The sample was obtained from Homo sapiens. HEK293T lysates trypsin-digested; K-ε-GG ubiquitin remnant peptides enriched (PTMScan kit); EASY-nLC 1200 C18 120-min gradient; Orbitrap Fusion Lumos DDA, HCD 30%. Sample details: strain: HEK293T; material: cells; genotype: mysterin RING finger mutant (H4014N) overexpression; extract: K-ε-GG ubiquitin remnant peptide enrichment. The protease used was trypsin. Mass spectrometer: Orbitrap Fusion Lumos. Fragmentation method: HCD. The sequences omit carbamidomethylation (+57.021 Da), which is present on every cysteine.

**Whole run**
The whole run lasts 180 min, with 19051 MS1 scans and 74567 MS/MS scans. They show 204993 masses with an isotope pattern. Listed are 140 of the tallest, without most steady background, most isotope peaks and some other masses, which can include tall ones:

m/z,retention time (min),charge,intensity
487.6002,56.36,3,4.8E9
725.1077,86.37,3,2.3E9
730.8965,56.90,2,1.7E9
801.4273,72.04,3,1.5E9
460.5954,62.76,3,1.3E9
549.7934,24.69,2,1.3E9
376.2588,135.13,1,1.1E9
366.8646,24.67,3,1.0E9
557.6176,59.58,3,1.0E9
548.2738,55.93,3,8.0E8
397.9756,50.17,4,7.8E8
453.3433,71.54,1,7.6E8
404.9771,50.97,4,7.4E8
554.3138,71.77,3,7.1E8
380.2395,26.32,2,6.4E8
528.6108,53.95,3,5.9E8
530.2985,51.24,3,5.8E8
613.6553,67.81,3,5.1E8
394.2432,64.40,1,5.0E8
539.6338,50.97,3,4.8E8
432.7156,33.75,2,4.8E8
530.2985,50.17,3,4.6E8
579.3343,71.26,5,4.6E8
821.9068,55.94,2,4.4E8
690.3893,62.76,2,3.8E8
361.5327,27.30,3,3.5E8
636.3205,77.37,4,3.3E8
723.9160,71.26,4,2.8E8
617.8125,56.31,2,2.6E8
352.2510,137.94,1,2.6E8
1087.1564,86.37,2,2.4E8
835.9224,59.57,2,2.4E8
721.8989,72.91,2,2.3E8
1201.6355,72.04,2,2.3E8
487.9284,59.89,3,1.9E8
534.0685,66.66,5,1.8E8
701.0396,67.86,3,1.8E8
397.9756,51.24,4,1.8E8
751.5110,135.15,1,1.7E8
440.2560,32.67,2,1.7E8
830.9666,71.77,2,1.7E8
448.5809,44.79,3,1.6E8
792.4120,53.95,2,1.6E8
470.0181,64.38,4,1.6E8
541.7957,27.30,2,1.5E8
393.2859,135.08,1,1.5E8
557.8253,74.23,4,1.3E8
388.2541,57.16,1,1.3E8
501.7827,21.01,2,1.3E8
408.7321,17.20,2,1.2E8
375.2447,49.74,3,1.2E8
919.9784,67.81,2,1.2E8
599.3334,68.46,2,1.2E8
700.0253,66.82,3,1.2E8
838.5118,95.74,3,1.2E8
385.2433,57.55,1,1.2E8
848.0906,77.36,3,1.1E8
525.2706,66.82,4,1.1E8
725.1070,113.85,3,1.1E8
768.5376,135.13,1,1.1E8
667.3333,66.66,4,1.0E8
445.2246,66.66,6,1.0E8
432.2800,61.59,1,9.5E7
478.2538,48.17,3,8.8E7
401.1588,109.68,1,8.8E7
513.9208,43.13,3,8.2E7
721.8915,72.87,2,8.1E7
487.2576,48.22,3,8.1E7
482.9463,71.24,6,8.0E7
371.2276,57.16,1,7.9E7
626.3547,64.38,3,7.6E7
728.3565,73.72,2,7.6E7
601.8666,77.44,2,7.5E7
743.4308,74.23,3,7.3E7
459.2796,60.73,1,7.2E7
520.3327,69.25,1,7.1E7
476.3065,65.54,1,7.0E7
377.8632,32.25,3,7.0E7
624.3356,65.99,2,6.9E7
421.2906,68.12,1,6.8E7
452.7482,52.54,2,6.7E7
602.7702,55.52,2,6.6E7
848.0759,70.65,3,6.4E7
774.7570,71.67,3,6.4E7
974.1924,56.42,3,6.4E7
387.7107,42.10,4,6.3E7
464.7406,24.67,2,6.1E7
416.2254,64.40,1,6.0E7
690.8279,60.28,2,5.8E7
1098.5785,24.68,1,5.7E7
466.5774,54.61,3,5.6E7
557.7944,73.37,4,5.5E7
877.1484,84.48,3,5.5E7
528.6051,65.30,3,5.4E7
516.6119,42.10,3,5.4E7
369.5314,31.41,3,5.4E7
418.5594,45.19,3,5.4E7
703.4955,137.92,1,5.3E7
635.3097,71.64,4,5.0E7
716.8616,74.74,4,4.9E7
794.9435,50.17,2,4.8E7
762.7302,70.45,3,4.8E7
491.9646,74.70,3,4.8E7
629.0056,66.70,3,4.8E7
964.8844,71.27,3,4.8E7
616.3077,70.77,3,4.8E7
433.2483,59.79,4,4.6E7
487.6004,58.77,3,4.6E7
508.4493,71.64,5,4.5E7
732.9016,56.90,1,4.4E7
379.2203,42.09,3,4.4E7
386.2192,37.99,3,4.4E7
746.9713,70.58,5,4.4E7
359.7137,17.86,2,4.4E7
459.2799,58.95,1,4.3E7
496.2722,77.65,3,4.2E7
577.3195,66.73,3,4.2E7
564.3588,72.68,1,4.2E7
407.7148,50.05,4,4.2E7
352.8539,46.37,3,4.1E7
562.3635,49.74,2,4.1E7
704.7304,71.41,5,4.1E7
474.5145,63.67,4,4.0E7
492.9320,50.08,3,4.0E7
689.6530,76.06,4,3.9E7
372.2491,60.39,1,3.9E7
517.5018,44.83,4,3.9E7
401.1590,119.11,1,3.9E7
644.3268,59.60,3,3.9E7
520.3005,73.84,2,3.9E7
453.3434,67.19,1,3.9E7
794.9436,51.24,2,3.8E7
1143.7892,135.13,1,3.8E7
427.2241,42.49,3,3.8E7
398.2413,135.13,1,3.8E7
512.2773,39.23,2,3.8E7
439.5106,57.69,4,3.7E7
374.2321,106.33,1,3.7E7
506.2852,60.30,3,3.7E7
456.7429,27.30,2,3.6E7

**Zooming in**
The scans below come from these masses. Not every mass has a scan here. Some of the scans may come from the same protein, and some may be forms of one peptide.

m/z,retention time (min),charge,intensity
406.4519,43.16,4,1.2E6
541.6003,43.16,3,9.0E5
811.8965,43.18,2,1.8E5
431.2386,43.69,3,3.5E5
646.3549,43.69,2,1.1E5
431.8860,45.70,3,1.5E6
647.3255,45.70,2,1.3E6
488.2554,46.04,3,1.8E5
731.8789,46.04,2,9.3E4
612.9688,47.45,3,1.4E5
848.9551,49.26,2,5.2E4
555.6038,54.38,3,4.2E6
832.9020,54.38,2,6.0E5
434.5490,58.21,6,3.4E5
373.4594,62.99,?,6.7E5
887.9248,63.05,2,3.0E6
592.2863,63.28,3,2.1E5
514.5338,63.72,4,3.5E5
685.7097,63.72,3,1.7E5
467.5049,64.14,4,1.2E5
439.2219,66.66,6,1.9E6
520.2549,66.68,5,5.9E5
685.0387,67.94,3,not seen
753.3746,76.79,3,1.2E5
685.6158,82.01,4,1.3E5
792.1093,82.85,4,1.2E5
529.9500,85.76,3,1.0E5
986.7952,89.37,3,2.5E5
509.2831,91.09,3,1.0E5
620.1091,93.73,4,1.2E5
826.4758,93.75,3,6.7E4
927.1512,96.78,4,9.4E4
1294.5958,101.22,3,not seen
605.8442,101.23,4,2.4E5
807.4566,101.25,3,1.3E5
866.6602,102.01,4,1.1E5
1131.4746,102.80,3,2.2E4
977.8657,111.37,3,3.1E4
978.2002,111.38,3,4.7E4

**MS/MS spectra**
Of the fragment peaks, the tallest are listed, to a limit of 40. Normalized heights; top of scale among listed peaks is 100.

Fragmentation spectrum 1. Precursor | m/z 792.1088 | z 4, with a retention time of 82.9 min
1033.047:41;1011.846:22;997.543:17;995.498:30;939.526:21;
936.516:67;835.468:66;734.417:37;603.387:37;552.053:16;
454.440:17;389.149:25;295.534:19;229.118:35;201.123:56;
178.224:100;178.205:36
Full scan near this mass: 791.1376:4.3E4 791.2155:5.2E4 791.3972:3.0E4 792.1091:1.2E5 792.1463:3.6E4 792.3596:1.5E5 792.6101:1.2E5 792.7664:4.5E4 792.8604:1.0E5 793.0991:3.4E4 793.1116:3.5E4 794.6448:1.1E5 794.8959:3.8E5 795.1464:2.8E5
Peaks accounted for: 201.123: a2 | 229.118: b2 | 389.149: b3 | 603.387: y4 | 734.417: y5 | 835.468: y6 | 936.516: y7
Sequences that fit:
  VECYDYDNDGSHDLIGTFQTTMTK(+114.04)LK | about even, 60%
  anything else | about even, 40%
From: Copine-3 (CPNE3, O75131), if the peptide is right

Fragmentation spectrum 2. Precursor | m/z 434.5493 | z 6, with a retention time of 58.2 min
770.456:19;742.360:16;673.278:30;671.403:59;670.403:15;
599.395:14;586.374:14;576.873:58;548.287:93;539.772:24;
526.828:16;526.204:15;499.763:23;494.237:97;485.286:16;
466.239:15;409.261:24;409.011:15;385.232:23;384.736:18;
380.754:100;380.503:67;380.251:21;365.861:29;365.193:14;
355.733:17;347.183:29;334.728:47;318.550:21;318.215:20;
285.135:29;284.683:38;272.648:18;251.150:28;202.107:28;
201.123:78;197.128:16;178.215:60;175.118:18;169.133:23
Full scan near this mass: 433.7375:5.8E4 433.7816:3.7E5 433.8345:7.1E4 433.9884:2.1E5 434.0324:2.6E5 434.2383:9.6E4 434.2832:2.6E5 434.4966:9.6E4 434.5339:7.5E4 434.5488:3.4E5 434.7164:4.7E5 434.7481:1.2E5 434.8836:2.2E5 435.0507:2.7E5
Peaks accounted for: 175.118: y1 | 251.150: b2 | 347.183: b3-H2O | 365.193: b3 | 365.861: y8+++ | 466.239: a4 | 494.237: b4 | 499.763: y7++ | 539.772: y8-NH3++ | 548.287: y8++ | 742.360: y11++
Sequences that fit:
  HLNEIDLFHCIDPNDSK(+114.04)HKR | more likely than not, 70%
  HLNEIDLFHCIDPNDSKHK(+114.04)R | less likely, 20%
The fragments leave the site open.
From: Prostaglandin E synthase 3 (PTGES3, Q15185)

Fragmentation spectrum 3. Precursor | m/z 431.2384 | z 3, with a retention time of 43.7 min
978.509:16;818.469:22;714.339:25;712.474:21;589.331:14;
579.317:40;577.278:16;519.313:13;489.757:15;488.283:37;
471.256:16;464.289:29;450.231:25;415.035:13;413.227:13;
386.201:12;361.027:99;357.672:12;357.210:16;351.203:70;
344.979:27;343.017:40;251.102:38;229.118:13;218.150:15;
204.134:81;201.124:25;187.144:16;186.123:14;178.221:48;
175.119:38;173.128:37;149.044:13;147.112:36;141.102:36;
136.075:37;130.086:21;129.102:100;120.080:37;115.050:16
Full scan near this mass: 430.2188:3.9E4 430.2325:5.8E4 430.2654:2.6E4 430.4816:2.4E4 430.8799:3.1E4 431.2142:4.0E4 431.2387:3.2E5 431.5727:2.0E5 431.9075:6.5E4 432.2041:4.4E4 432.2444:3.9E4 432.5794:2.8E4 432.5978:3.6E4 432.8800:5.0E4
Peaks accounted for: 120.080: F immonium | 129.102: y1-H2O | 130.086: y1-NH3 | 147.112: y1 | 186.123: y2-H2O | 204.134: y2 | 351.203: y3 | 357.210: b3 | 464.289: y4 | 471.256: b4 | 579.317: y5
Sequences that fit:
  KLDNK(+114.04)DLFGK | highly likely, 85%
  K(+114.04)LDNKDLFGK | less likely, 15%
The fragments leave the site open.
From: Copine-3 (CPNE3, O75131)

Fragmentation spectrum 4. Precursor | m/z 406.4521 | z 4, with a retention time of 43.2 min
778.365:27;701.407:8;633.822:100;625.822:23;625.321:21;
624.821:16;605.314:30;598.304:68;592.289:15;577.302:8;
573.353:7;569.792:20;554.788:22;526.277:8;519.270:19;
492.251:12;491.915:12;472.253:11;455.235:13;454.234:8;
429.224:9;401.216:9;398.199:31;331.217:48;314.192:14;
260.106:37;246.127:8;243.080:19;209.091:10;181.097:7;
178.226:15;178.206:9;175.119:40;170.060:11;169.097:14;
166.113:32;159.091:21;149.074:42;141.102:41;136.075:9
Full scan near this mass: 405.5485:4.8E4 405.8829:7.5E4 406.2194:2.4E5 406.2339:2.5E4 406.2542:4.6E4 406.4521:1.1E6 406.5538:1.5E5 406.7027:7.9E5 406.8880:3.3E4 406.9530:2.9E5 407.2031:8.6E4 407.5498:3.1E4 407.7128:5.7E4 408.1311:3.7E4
Peaks accounted for: 136.075: Y immonium | 141.102: int(PA-CO) | 159.091: W immonium | 166.113: y2++ | 169.097: int(PA) | 175.119: y1 | 243.080: b2-NH3 | 260.106: b2 | 314.192: y2-NH3 | 331.217: y2 | 398.199: y5++ | 401.216: int(SAK(+114.04)) | 429.224: y3-NH3 | 455.235: y10+++ | 472.253: int(ASAK(+114.04)) | 519.270: y6++ | 554.788: y7++ | 592.289: y4-NH3 | 598.304: y8++ | 624.821: y9-H2O++ | 625.321: y9-H2O++ isotope | 625.822: y9-H2O++ 2nd isotope | 633.822: y9++ | 778.365: y5-NH3
Sequences that fit:
  MQPASAK(+114.04)WYDRR | almost certain, 99%
From: Prostaglandin E synthase 3 (PTGES3, Q15185)

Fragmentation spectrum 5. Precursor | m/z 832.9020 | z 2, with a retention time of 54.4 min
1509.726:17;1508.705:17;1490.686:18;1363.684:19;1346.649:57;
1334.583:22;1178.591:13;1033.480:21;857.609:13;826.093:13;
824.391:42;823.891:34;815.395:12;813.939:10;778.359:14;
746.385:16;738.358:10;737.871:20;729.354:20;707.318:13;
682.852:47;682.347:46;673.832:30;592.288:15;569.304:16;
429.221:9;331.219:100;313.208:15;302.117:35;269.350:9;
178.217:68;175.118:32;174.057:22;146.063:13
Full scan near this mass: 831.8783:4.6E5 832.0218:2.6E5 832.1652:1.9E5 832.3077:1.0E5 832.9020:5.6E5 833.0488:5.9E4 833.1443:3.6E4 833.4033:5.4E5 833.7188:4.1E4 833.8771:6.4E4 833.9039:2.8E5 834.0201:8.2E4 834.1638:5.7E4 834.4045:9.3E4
Against scan 4, this peptide measures about 42.01 Da heavier. The peaks in common include scan 4's y1 and y2. Shifted by that mass: that scan's b2 to 302.117.
Peaks accounted for: 146.063: a1 | 174.057: b1 | 175.118: y1 | 302.117: b2 | 313.208: y2-H2O | 331.219: y2 | 429.221: y3-NH3 | 569.304: int(PASAK(+114.04)) | 592.288: y4-NH3 | 673.832: y10-NH3++ | 682.347: y10++ | 682.852: y10++ isotope | 707.318: int(K(+114.04)WYD) | 737.871: y11-NH3++ | 746.385: y11++ | 778.359: y5-NH3 | 823.891: precursor-H2O++ | 824.391: precursor-NH3++ | 1334.583: b10 | 1346.649: y10-NH3 | 1363.684: y10 | 1490.686: b11
Sequences that fit:
  (+42.01)-MQPASAK(+114.04)WYDRR | highly likely, 90%
From: Prostaglandin E synthase 3 (PTGES3, Q15185)

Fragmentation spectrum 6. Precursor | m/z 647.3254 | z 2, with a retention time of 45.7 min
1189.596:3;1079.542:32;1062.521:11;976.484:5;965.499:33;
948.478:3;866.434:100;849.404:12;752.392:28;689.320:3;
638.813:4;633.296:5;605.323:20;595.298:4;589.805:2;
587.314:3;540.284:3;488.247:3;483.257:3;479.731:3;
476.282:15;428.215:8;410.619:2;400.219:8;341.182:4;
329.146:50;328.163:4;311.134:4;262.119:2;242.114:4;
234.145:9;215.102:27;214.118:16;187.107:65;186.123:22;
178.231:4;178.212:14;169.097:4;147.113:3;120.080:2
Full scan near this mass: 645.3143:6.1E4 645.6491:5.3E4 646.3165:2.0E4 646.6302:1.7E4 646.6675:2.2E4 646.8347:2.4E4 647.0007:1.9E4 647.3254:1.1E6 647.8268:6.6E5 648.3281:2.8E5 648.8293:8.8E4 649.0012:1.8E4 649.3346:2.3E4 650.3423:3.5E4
Peaks accounted for: 120.080: F immonium | 147.113: y1 | 186.123: int(VN-CO) | 187.107: a2 | 214.118: int(VN) | 215.102: b2 | 234.145: y2 | 262.119: int(NF) | 311.134: b3-H2O | 328.163: int(NVN) | 329.146: b3 | 400.219: a4 | 428.215: b4 | 476.282: y3 | 483.257: y7++ | 540.284: y8++ | 587.314: y4-H2O | 589.805: y9++ | 605.323: y4 | 633.296: int(NFEK(+114.04)) | 638.813: precursor-NH3++ | 689.320: b6 | 752.392: y5 | 849.404: y6-NH3 | 866.434: y6 | 948.478: y7-NH3 | 965.499: y7 | 1062.521: y8-NH3 | 1079.542: y8
Sequences that fit:
  DVNVNFEK(+114.04)SK | almost certain, 99%
From: Prostaglandin E synthase 3 (PTGES3, Q15185)

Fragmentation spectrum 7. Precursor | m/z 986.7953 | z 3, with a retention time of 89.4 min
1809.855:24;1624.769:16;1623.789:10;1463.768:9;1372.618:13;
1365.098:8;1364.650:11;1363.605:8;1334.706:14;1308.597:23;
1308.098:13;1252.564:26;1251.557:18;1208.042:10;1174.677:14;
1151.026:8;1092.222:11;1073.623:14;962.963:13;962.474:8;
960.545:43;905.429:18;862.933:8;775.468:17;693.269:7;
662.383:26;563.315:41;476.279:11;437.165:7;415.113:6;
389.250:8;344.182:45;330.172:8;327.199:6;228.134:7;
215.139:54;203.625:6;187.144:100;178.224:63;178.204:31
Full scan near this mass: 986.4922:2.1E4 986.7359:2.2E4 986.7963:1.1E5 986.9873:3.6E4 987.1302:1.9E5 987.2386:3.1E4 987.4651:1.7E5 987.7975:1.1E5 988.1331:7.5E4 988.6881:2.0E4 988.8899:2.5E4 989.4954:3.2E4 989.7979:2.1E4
Peaks accounted for: 187.144: a2 | 215.139: b2 | 344.182: b3 | 389.250: y2 | 476.279: y3 | 563.315: y4 | 662.383: y5 | 775.468: y6 | 905.429: y15++ | 960.545: y8 | 1073.623: y9 | 1174.677: y10 | 1208.042: y20++ | 1251.557: y21++ | 1308.098: y22++ | 1308.597: y22++ isotope | 1334.706: y11 | 1363.605: y23-H2O++ | 1372.618: y23++ | 1463.768: y12 | 1623.789: y13 | 1809.855: y15
Sequences that fit:
  TIELSDDDFLGECECTLGQIVSSK(+114.04)K | almost certain, 98%
From: Copine-3 (CPNE3, O75131)

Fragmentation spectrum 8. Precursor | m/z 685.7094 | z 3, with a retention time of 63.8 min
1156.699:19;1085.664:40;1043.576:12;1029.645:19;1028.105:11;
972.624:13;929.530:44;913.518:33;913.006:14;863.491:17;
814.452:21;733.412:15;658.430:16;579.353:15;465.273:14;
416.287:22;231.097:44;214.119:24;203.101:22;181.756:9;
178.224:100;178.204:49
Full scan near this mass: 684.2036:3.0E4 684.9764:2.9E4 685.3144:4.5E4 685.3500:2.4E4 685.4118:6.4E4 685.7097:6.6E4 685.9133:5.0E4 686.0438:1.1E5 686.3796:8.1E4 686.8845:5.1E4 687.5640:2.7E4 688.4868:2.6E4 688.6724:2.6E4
Peaks accounted for: 203.101: a2 | 231.097: b2 | 465.273: y7++ | 733.412: y5 | 863.491: y13++ | 913.006: y14++ | 929.530: y7 | 1043.576: y8
Sequences that fit:
  TEVVK(+114.04)NNLNPVWRPFK | highly likely, 90%
From: Copine-3 (CPNE3, O75131)

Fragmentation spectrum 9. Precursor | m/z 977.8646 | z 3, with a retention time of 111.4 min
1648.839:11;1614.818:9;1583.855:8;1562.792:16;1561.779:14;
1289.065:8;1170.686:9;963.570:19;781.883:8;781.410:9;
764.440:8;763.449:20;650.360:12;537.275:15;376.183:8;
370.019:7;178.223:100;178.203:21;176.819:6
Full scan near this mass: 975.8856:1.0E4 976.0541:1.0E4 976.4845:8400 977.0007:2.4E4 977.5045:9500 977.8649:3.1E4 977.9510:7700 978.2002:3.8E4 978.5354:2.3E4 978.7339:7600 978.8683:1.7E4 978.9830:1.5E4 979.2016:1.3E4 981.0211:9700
Peaks accounted for: 537.275: y4 | 650.360: y5 | 763.449: y6 | 781.410: y13++ | 963.570: y8 | 1170.686: b10 | 1561.779: y13 | 1562.792: y13 isotope | 1648.839: y14
Sequences that fit:
  ELFK(+114.04)LVVGGLLSPEEDQSLLLSQFR | highly likely, 90%
From: Nucleolar complex protein 4 homolog (NOC4L, Q9BVI4)

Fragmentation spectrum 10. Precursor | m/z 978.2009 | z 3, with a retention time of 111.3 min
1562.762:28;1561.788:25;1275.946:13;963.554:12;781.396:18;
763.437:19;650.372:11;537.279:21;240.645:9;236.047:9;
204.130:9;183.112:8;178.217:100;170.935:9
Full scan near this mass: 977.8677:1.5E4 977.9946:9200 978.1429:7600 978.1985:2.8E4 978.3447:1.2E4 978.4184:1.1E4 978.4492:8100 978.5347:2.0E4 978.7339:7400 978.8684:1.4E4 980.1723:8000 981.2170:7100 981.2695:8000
Peaks accounted for: 537.279: y4 | 650.372: y5 | 763.437: y6 | 781.396: y13++ | 963.554: y8 | 1561.788: y13
Sequences that fit:
  ELFK(+114.04)LVVGGLLSPEEDQSLLLSQFR with an M+1 precursor | about even, 60%
  anything else | about even, 40%
From: Nucleolar complex protein 4 homolog (NOC4L, Q9BVI4), if the peptide is right

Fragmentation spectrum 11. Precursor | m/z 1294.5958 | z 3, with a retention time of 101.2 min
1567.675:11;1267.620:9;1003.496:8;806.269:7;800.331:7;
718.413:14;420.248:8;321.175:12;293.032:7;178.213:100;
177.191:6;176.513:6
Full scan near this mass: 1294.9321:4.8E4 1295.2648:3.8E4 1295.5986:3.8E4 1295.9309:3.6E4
Peaks accounted for: 321.175: y3 | 420.248: y4 | 718.413: y7 | 1267.620: b10
Sequences that fit:
  FGVYDIDNK(+114.04)TIELSDDDFLGECECTLGQIVSSK | about even, 60%
  anything else | about even, 40%
From: Copine-3 (CPNE3, O75131), if the peptide is right

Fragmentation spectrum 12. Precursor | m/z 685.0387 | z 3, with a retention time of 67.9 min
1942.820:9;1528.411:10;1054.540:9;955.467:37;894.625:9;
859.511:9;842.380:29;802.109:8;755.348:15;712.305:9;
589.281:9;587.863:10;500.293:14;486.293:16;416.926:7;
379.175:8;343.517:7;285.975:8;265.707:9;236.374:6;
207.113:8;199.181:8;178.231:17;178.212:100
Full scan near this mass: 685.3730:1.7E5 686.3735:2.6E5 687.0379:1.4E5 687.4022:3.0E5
Peaks accounted for: 500.293: b7++ | 755.348: y7 | 842.380: y8 | 955.467: y9 | 1054.540: y10
Sequences that fit:
  RPLYK(+114.04)NIVLSGGSTMFR | highly likely, 90%
From: Actin-related protein 3 (ACTR3, P61158)

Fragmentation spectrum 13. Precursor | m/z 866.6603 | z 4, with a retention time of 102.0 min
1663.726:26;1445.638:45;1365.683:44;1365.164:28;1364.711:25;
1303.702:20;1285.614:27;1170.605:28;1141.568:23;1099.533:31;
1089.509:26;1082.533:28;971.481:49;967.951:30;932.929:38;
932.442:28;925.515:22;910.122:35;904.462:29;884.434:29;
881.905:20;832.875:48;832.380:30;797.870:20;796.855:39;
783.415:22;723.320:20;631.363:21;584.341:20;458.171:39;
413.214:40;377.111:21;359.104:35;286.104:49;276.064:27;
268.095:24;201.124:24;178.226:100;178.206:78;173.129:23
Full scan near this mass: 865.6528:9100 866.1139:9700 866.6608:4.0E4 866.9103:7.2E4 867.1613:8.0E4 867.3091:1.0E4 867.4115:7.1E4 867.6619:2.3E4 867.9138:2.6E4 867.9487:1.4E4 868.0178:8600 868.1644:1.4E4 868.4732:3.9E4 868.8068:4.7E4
Peaks accounted for: 173.129: int(TV-CO) | 201.124: int(TV) | 276.064: b2 | 359.104: b3-H2O | 377.111: b3 | 413.214: y3 | 458.171: b4-H2O | 584.341: int(ILK(+114.04)D) | 723.320: y12++ | 796.855: y13++ | 832.380: y14++ | 832.875: y14++ isotope | 881.905: y15++ | 884.434: y7 | 910.122: y23+++ | 932.442: y16++ | 967.951: y17++ | 971.481: y8 | 1099.533: y9 | 1285.614: y11 | 1364.711: y23++ | 1445.638: y12 | 1663.726: y14
Sequences that fit:
  DCTVEMPILK(+114.04)DLATVAFCDAQSTQEIHEK | almost certain, 99%
From: C-terminal-binding protein 2 (CTBP2, P56545)

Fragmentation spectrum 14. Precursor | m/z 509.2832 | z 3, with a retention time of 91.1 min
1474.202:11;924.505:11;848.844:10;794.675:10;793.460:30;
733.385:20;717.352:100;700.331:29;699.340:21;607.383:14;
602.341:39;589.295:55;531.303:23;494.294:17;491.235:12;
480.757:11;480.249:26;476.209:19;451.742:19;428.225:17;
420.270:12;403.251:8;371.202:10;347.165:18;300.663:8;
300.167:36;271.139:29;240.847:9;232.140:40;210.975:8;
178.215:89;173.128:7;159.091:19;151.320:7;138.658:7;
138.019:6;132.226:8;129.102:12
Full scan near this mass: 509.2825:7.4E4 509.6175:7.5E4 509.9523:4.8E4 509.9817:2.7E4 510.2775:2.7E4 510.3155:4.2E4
Peaks accounted for: 129.102: y1-H2O | 159.091: W immonium | 403.251: b3 | 494.294: y4 | 531.303: b4 | 602.341: b5 | 607.383: y5 | 733.385: b6 | 793.460: y6 | 924.505: y7
Sequences that fit:
  RVFQAMWLSFLK | almost certain, 99%
From: Nucleolar complex protein 4 homolog (NOC4L, Q9BVI4)

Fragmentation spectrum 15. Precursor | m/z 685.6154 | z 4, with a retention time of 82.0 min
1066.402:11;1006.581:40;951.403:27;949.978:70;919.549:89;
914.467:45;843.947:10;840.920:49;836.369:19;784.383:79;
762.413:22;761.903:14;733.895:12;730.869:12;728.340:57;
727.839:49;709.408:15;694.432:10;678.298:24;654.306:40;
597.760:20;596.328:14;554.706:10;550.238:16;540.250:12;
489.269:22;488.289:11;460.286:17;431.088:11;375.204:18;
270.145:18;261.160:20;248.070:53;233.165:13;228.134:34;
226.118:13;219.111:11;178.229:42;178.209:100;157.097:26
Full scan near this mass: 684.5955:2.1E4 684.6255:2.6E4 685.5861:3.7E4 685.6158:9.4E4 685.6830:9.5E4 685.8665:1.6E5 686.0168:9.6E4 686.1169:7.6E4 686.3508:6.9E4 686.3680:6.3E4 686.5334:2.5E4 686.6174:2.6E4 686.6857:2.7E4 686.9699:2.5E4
Peaks accounted for: 248.070: b2 | 489.269: y13+++ | 596.328: y5 | 709.408: y6 | 761.903: y14++ | 919.549: y8 | 1006.581: y9
Sequences that fit:
  SCLPQIK(+114.04)LYGPTNFSPIINHVAR | highly likely, 90%
From: Copine-3 (CPNE3, O75131)

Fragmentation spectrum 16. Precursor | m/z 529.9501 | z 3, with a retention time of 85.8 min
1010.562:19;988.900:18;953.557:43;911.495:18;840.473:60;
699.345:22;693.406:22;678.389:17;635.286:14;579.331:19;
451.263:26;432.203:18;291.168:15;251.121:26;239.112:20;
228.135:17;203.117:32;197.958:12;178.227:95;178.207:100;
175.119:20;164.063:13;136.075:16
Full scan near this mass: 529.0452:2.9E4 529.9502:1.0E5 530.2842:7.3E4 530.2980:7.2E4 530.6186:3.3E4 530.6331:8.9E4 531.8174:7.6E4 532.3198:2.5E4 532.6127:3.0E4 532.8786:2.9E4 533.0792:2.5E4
Peaks accounted for: 136.075: Y immonium | 175.119: y1 | 251.121: a2 | 451.263: y3 | 635.286: b5 | 693.406: y4 | 840.473: y5 | 953.557: y6
Sequences that fit:
  FMEQVIFK(+114.04)YLR | almost certain, 99%
From: Actin-related protein 3 (ACTR3, P61158)

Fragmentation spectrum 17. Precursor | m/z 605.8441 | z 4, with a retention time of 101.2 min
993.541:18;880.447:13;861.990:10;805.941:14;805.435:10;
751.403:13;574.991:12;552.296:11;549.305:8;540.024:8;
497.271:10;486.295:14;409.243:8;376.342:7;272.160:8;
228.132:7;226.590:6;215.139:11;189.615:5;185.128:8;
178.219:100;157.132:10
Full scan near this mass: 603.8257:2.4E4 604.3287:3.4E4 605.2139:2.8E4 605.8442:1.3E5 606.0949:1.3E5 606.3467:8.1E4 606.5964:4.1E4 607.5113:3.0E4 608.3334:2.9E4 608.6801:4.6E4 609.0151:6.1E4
Peaks accounted for: 157.132: int(LA-CO) | 185.128: int(LA) | 215.139: a2 | 272.160: int(ALS) | 409.243: b4-H2O | 486.295: y4 | 497.271: y9++ | 552.296: y10-H2O++ | 574.991: y14+++ | 751.403: y7 | 805.435: y13++ | 805.941: y13++ isotope | 861.990: y14++ | 880.447: y8 | 993.541: y9
Sequences that fit:
  ELALSALLK(+114.04)FVQLEGAHPLEK | highly likely, 90%
From: Nucleolar complex protein 4 homolog (NOC4L, Q9BVI4)

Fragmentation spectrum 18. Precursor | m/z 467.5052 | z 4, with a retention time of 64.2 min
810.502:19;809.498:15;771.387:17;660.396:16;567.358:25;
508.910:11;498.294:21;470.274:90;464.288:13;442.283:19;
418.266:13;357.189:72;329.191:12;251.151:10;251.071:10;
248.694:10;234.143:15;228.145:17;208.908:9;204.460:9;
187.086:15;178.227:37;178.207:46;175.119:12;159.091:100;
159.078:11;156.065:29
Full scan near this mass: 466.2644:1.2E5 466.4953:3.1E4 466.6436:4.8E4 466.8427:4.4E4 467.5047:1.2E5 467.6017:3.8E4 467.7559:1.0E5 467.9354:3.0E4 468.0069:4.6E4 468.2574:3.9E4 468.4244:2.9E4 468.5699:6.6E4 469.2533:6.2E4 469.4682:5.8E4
Peaks accounted for: 159.091: W immonium | 228.145: b2 | 251.151: int(HL) | 329.191: a3 | 357.189: b3 | 470.274: b4 | 498.294: y7++ | 567.358: y5 | 771.387: b6 | 809.498: y6
Sequences that fit:
  RAELWDTWK(+114.04)VAHLK | almost certain, 98%
From: Nucleolar complex protein 4 homolog (NOC4L, Q9BVI4)

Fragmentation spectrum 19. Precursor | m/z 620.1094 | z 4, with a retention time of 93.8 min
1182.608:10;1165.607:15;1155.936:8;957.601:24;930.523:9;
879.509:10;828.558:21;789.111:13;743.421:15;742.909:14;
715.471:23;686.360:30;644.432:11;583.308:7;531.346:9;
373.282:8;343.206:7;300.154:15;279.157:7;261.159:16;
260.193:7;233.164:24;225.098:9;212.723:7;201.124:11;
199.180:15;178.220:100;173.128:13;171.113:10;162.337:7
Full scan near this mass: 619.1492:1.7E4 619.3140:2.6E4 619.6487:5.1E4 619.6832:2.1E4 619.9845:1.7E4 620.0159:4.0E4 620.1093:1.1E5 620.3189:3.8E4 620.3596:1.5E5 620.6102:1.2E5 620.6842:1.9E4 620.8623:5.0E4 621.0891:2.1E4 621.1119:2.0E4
Peaks accounted for: 171.113: b2 | 260.193: y2 | 300.154: b3 | 373.282: y3 | 531.346: y5 | 644.432: y6 | 715.471: y7 | 828.558: y8 | 879.509: y15++ | 957.601: y9
Sequences that fit:
  LGELLGHPSFQVK(+114.04)ELALSALLK | highly likely, 90%
From: Nucleolar complex protein 4 homolog (NOC4L, Q9BVI4)

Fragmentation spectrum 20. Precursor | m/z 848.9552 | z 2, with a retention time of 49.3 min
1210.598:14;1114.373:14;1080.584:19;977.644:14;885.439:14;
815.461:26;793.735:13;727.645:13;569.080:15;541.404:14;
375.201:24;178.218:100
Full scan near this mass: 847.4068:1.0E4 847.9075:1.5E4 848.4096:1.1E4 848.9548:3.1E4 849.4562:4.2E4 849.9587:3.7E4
Peaks accounted for: 375.201: b3 | 815.461: y6 | 1080.584: y9
Sequences that fit:
  FVQLEGAHPLEK(+114.04)SK | about even, 55%
  FVQLEGAHPLEKSK(+114.04) | less likely, 5%
  anything else | about even, 40%
The fragments leave the site open.
From: Nucleolar complex protein 4 homolog (NOC4L, Q9BVI4), if the peptide is right

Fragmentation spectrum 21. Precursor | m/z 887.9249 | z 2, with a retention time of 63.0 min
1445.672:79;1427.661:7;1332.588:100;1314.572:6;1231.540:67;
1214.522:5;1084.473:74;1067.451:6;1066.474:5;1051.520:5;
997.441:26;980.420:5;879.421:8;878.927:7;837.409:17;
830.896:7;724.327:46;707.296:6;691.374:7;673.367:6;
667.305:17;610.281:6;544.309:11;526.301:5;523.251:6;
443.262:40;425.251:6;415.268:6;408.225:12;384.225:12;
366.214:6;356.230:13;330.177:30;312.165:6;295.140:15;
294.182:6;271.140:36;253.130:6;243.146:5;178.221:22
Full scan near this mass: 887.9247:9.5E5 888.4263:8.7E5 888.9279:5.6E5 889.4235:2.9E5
Peaks accounted for: 294.182: y2 | 312.165: b2-H2O | 330.177: b2 | 356.230: int(K(+114.04)L) | 408.225: y3 | 415.268: a3 | 425.251: b3-H2O | 443.262: b3 | 523.251: y4 | 526.301: b4-H2O | 544.309: b4 | 610.281: y5 | 667.305: y6 | 673.367: b5-H2O | 691.374: b5 | 707.296: y7-NH3 | 724.327: y7 | 837.409: y8 | 878.927: precursor-H2O++ | 980.420: y9-NH3 | 997.441: y9 | 1051.520: b8 | 1067.451: y10-NH3 | 1084.473: y10 | 1214.522: y11-NH3 | 1231.540: y11 | 1314.572: y12-H2O | 1332.588: y12 | 1427.661: y13-H2O | 1445.672: y13
Sequences that fit:
  SK(+114.04)LTFSCLGGSDNFK | almost certain, 99%
From: Prostaglandin E synthase 3 (PTGES3, Q15185)

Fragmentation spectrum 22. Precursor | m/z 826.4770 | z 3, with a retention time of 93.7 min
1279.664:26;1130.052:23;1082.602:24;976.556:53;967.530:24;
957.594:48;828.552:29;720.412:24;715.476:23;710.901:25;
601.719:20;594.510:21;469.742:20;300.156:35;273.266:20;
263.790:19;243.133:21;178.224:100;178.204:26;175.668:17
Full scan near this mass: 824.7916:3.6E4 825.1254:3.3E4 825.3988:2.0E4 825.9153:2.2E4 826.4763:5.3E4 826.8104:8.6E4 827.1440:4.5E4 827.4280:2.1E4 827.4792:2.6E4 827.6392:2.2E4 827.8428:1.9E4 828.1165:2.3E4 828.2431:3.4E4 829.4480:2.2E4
The same neutral mass as scan 19, in a different charge state and at about the same time. Shared peaks include scan 19's b3, y7, y8 and y9.
Peaks accounted for: 300.156: b3 | 715.476: y7 | 720.412: b7 | 828.552: y8 | 957.594: y9 | 967.530: y17-H2O++ | 976.556: y17++
Sequences that fit:
  LGELLGHPSFQVK(+114.04)ELALSALLK | highly likely, 90%
From: Nucleolar complex protein 4 homolog (NOC4L, Q9BVI4)

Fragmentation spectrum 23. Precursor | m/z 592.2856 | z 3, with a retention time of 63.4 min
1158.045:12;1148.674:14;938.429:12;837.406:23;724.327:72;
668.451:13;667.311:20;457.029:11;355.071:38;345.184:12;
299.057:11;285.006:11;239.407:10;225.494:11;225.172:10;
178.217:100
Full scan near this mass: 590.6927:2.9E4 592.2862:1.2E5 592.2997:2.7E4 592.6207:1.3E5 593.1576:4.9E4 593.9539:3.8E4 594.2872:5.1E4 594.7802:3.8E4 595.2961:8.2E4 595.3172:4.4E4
The same neutral mass as scan 21, in a different charge state and at about the same time. The peaks in common include scan 21's y6, y7 and y8.
Peaks accounted for: 667.311: y6 | 724.327: y7 | 837.406: y8 | 938.429: b7
Sequences that fit:
  SK(+114.04)LTFSCLGGSDNFK | about even, 60%
  anything else | about even, 40%
From: Prostaglandin E synthase 3 (PTGES3, Q15185), if the peptide is right

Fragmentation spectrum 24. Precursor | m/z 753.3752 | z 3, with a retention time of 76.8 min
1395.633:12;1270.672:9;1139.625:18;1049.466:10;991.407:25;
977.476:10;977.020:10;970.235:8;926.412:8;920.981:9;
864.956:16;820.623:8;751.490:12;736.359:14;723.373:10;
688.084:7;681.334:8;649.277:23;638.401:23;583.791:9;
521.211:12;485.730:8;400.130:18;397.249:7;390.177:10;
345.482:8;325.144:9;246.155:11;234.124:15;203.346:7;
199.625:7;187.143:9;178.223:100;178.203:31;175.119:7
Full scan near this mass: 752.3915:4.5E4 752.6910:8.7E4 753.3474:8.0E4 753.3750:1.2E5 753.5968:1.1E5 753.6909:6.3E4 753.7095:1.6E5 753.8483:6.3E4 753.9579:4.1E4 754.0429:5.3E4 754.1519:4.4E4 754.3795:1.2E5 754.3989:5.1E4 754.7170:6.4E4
Peaks accounted for: 397.249: y3 | 400.130: b3-H2O | 485.730: b7-H2O++ | 638.401: y5 | 751.490: y6 | 920.981: y14++ | 1139.625: y9 | 1270.672: y10
Sequences that fit:
  ECQLTNK(+114.04)MDCLLLQHLK | highly likely, 90%
From: Actin-related protein 8 (ACTR8, Q9H981)

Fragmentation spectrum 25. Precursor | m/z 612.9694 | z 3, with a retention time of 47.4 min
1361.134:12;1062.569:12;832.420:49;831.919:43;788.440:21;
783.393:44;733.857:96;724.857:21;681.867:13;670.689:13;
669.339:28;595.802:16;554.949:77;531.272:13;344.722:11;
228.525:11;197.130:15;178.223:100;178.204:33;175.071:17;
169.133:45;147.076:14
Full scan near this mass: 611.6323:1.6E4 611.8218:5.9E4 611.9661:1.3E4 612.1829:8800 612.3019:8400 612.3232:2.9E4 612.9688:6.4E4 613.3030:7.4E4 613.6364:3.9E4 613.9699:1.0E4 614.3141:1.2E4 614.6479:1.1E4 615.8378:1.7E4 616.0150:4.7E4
Peaks accounted for: 147.076: a2 | 169.133: int(PV-CO) | 175.071: b2 | 197.130: int(PV) | 554.949: y12+++ | 595.802: y8++ | 669.339: y9++ | 724.857: y10-H2O++ | 733.857: y10++ | 783.393: y11++ | 788.440: y5 | 831.919: y12++ | 832.420: y12++ isotope
Sequences that fit:
  SSPVEFECINEKK(+114.04)R | about even, 50%
  SSPVEFECINEK(+114.04)KR | about even, 45%
The fragments leave the site open.
From: Copine-3 (CPNE3, O75131)

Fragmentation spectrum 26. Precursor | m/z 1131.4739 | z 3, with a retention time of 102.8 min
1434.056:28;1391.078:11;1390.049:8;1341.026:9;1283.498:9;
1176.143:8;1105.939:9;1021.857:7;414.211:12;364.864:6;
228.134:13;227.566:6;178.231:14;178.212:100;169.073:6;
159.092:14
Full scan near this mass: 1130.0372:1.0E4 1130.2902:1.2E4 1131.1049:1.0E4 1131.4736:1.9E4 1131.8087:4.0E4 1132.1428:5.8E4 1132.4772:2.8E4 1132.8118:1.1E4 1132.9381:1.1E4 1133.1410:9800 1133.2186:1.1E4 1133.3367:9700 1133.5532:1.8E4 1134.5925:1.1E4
Peaks accounted for: 159.092: W immonium | 228.134: b2 | 414.211: b3 | 1390.049: y22++
Sequences that fit:
  LNWLSVDFNNWKDWEDDSDEDMSNFDR | about even, 60%
  anything else | about even, 40%
From: Prostaglandin E synthase 3 (PTGES3, Q15185), if the peptide is right

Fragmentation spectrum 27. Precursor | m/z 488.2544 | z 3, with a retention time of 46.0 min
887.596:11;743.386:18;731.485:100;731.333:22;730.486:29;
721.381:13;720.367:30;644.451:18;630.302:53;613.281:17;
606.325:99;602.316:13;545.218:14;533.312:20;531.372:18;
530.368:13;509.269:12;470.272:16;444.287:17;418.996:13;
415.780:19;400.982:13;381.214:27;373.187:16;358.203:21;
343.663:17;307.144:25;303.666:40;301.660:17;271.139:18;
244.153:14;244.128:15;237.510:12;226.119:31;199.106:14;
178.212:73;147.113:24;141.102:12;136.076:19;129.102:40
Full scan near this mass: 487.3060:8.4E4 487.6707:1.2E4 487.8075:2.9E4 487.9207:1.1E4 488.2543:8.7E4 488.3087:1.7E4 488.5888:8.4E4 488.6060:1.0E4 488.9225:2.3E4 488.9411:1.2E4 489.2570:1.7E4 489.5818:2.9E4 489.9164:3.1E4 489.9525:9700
Peaks accounted for: 129.102: y1-H2O | 147.113: y1 | 303.666: y5++ | 307.144: b4-NH3++ | 373.187: int(PQF) | 381.214: y3 | 470.272: b3 | 509.269: y4 | 606.325: y5 | 613.281: b4-NH3 | 630.302: b4 | 720.367: y6 | 743.386: b5
Sequences that fit:
  IK(+114.04)NCLNPQFSK | almost certain, 99%
From: Copine-3 (CPNE3, O75131)

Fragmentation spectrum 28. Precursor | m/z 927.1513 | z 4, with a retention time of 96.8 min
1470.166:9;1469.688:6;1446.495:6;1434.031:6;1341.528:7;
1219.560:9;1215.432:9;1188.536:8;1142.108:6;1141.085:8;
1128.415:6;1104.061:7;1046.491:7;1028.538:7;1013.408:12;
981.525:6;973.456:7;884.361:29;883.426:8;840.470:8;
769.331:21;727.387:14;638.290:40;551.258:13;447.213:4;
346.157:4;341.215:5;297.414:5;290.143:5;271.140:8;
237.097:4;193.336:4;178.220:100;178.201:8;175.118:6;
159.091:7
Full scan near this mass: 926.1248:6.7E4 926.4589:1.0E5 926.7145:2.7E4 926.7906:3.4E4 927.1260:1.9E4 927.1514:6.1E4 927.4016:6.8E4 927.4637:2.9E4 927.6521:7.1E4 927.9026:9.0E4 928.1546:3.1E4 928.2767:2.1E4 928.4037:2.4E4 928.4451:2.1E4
Peaks accounted for: 159.091: W immonium | 175.118: y1 | 290.143: y2 | 551.258: y4 | 638.290: y5 | 727.387: b5 | 769.331: y6 | 840.470: b6 | 884.361: y7 | 1013.408: y8 | 1128.415: y9 | 1188.536: b18++
Sequences that fit:
  AK(+114.04)LNWLSVDFNNWKDWEDDSDEDMSNFDR | highly likely, 90%
From: Prostaglandin E synthase 3 (PTGES3, Q15185)

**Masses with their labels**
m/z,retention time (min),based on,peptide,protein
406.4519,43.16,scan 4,MQPASAK(+114.04)WYDRR,PTGES3
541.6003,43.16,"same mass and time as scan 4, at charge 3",MQPASAK(+114.04)WYDRR,PTGES3
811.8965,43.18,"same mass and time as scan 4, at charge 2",MQPASAK(+114.04)WYDRR,PTGES3
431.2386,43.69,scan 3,KLDNK(+114.04)DLFGK (site uncertain),CPNE3
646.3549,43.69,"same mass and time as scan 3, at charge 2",KLDNK(+114.04)DLFGK (site uncertain),CPNE3
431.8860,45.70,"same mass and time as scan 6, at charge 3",DVNVNFEK(+114.04)SK,PTGES3
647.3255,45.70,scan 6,DVNVNFEK(+114.04)SK,PTGES3
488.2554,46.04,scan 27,IK(+114.04)NCLNPQFSK,CPNE3
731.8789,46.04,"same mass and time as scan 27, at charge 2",IK(+114.04)NCLNPQFSK,CPNE3
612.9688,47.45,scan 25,SSPVEFECINEKK(+114.04)R (site uncertain),CPNE3
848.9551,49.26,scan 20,FVQLEGAHPLEK(+114.04)SK (uncertain),"NOC4L, if the peptide is right"
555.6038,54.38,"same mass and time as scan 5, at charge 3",(+42.01)-MQPASAK(+114.04)WYDRR,PTGES3
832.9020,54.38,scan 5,(+42.01)-MQPASAK(+114.04)WYDRR,PTGES3
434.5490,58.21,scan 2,HLNEIDLFHCIDPNDSK(+114.04)HKR (site uncertain),PTGES3
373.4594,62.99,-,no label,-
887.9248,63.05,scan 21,SK(+114.04)LTFSCLGGSDNFK,PTGES3
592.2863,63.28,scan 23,SK(+114.04)LTFSCLGGSDNFK (uncertain),"PTGES3, if the peptide is right"
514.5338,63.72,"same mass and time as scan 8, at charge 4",TEVVK(+114.04)NNLNPVWRPFK,CPNE3
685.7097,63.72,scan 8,TEVVK(+114.04)NNLNPVWRPFK,CPNE3
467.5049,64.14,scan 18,RAELWDTWK(+114.04)VAHLK,NOC4L
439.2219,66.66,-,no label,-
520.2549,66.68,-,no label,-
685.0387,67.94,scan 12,RPLYK(+114.04)NIVLSGGSTMFR,ACTR3
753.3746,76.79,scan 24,ECQLTNK(+114.04)MDCLLLQHLK,ACTR8
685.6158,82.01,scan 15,SCLPQIK(+114.04)LYGPTNFSPIINHVAR,CPNE3
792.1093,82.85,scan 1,VECYDYDNDGSHDLIGTFQTTMTK(+114.04)LK (uncertain),"CPNE3, if the peptide is right"
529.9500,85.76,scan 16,FMEQVIFK(+114.04)YLR,ACTR3
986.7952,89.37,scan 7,TIELSDDDFLGECECTLGQIVSSK(+114.04)K,CPNE3
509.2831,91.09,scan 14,RVFQAMWLSFLK,NOC4L
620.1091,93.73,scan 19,LGELLGHPSFQVK(+114.04)ELALSALLK,NOC4L
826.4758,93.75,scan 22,LGELLGHPSFQVK(+114.04)ELALSALLK,NOC4L
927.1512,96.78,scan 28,AK(+114.04)LNWLSVDFNNWKDWEDDSDEDMSNFDR,PTGES3
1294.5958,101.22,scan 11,FGVYDIDNK(+114.04)TIELSDDDFLGECECTLGQIVSSK (uncertain),"CPNE3, if the peptide is right"
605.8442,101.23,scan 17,ELALSALLK(+114.04)FVQLEGAHPLEK,NOC4L
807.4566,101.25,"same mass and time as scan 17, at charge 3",ELALSALLK(+114.04)FVQLEGAHPLEK,NOC4L
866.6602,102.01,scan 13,DCTVEMPILK(+114.04)DLATVAFCDAQSTQEIHEK,CTBP2
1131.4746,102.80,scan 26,LNWLSVDFNNWKDWEDDSDEDMSNFDR (uncertain),"PTGES3, if the peptide is right"
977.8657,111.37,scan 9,ELFK(+114.04)LVVGGLLSPEEDQSLLLSQFR,NOC4L
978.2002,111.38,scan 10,ELFK(+114.04)LVVGGLLSPEEDQSLLLSQFR with an M+1 precursor (uncertain),"NOC4L, if the peptide is right"

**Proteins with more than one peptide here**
- Scans 2, 4, 5, 6, 21 and 28: 5 peptides of Prostaglandin E synthase 3 (PTGES3, Q15185). These scans cover residues 1-12, 26-68 and 94-122 of its 160 residues. Scans 23 and 26 may belong here too.
- Scans 3, 7, 8, 15, 25 and 27: 6 peptides of Copine-3 (CPNE3, O75131). These scans cover residues 51-61, 86-110, 149-158, 180-195, 242-255 and 384-406 of its 537 residues. Scans 1 and 11 may belong here too.
- Scans 9, 14, 17, 18, 19 and 22: 5 peptides of Nucleolar complex protein 4 homolog (NOC4L, Q9BVI4). These scans cover residues 103-136, 148-172, 233-246 and 250-261 of its 516 residues. Scans 10 and 20 may belong here too.
- Scans 12 and 16: 2 peptides of Actin-related protein 3 (ACTR3, P61158). These scans cover residues 92-102 and 313-329 of its 418 residues.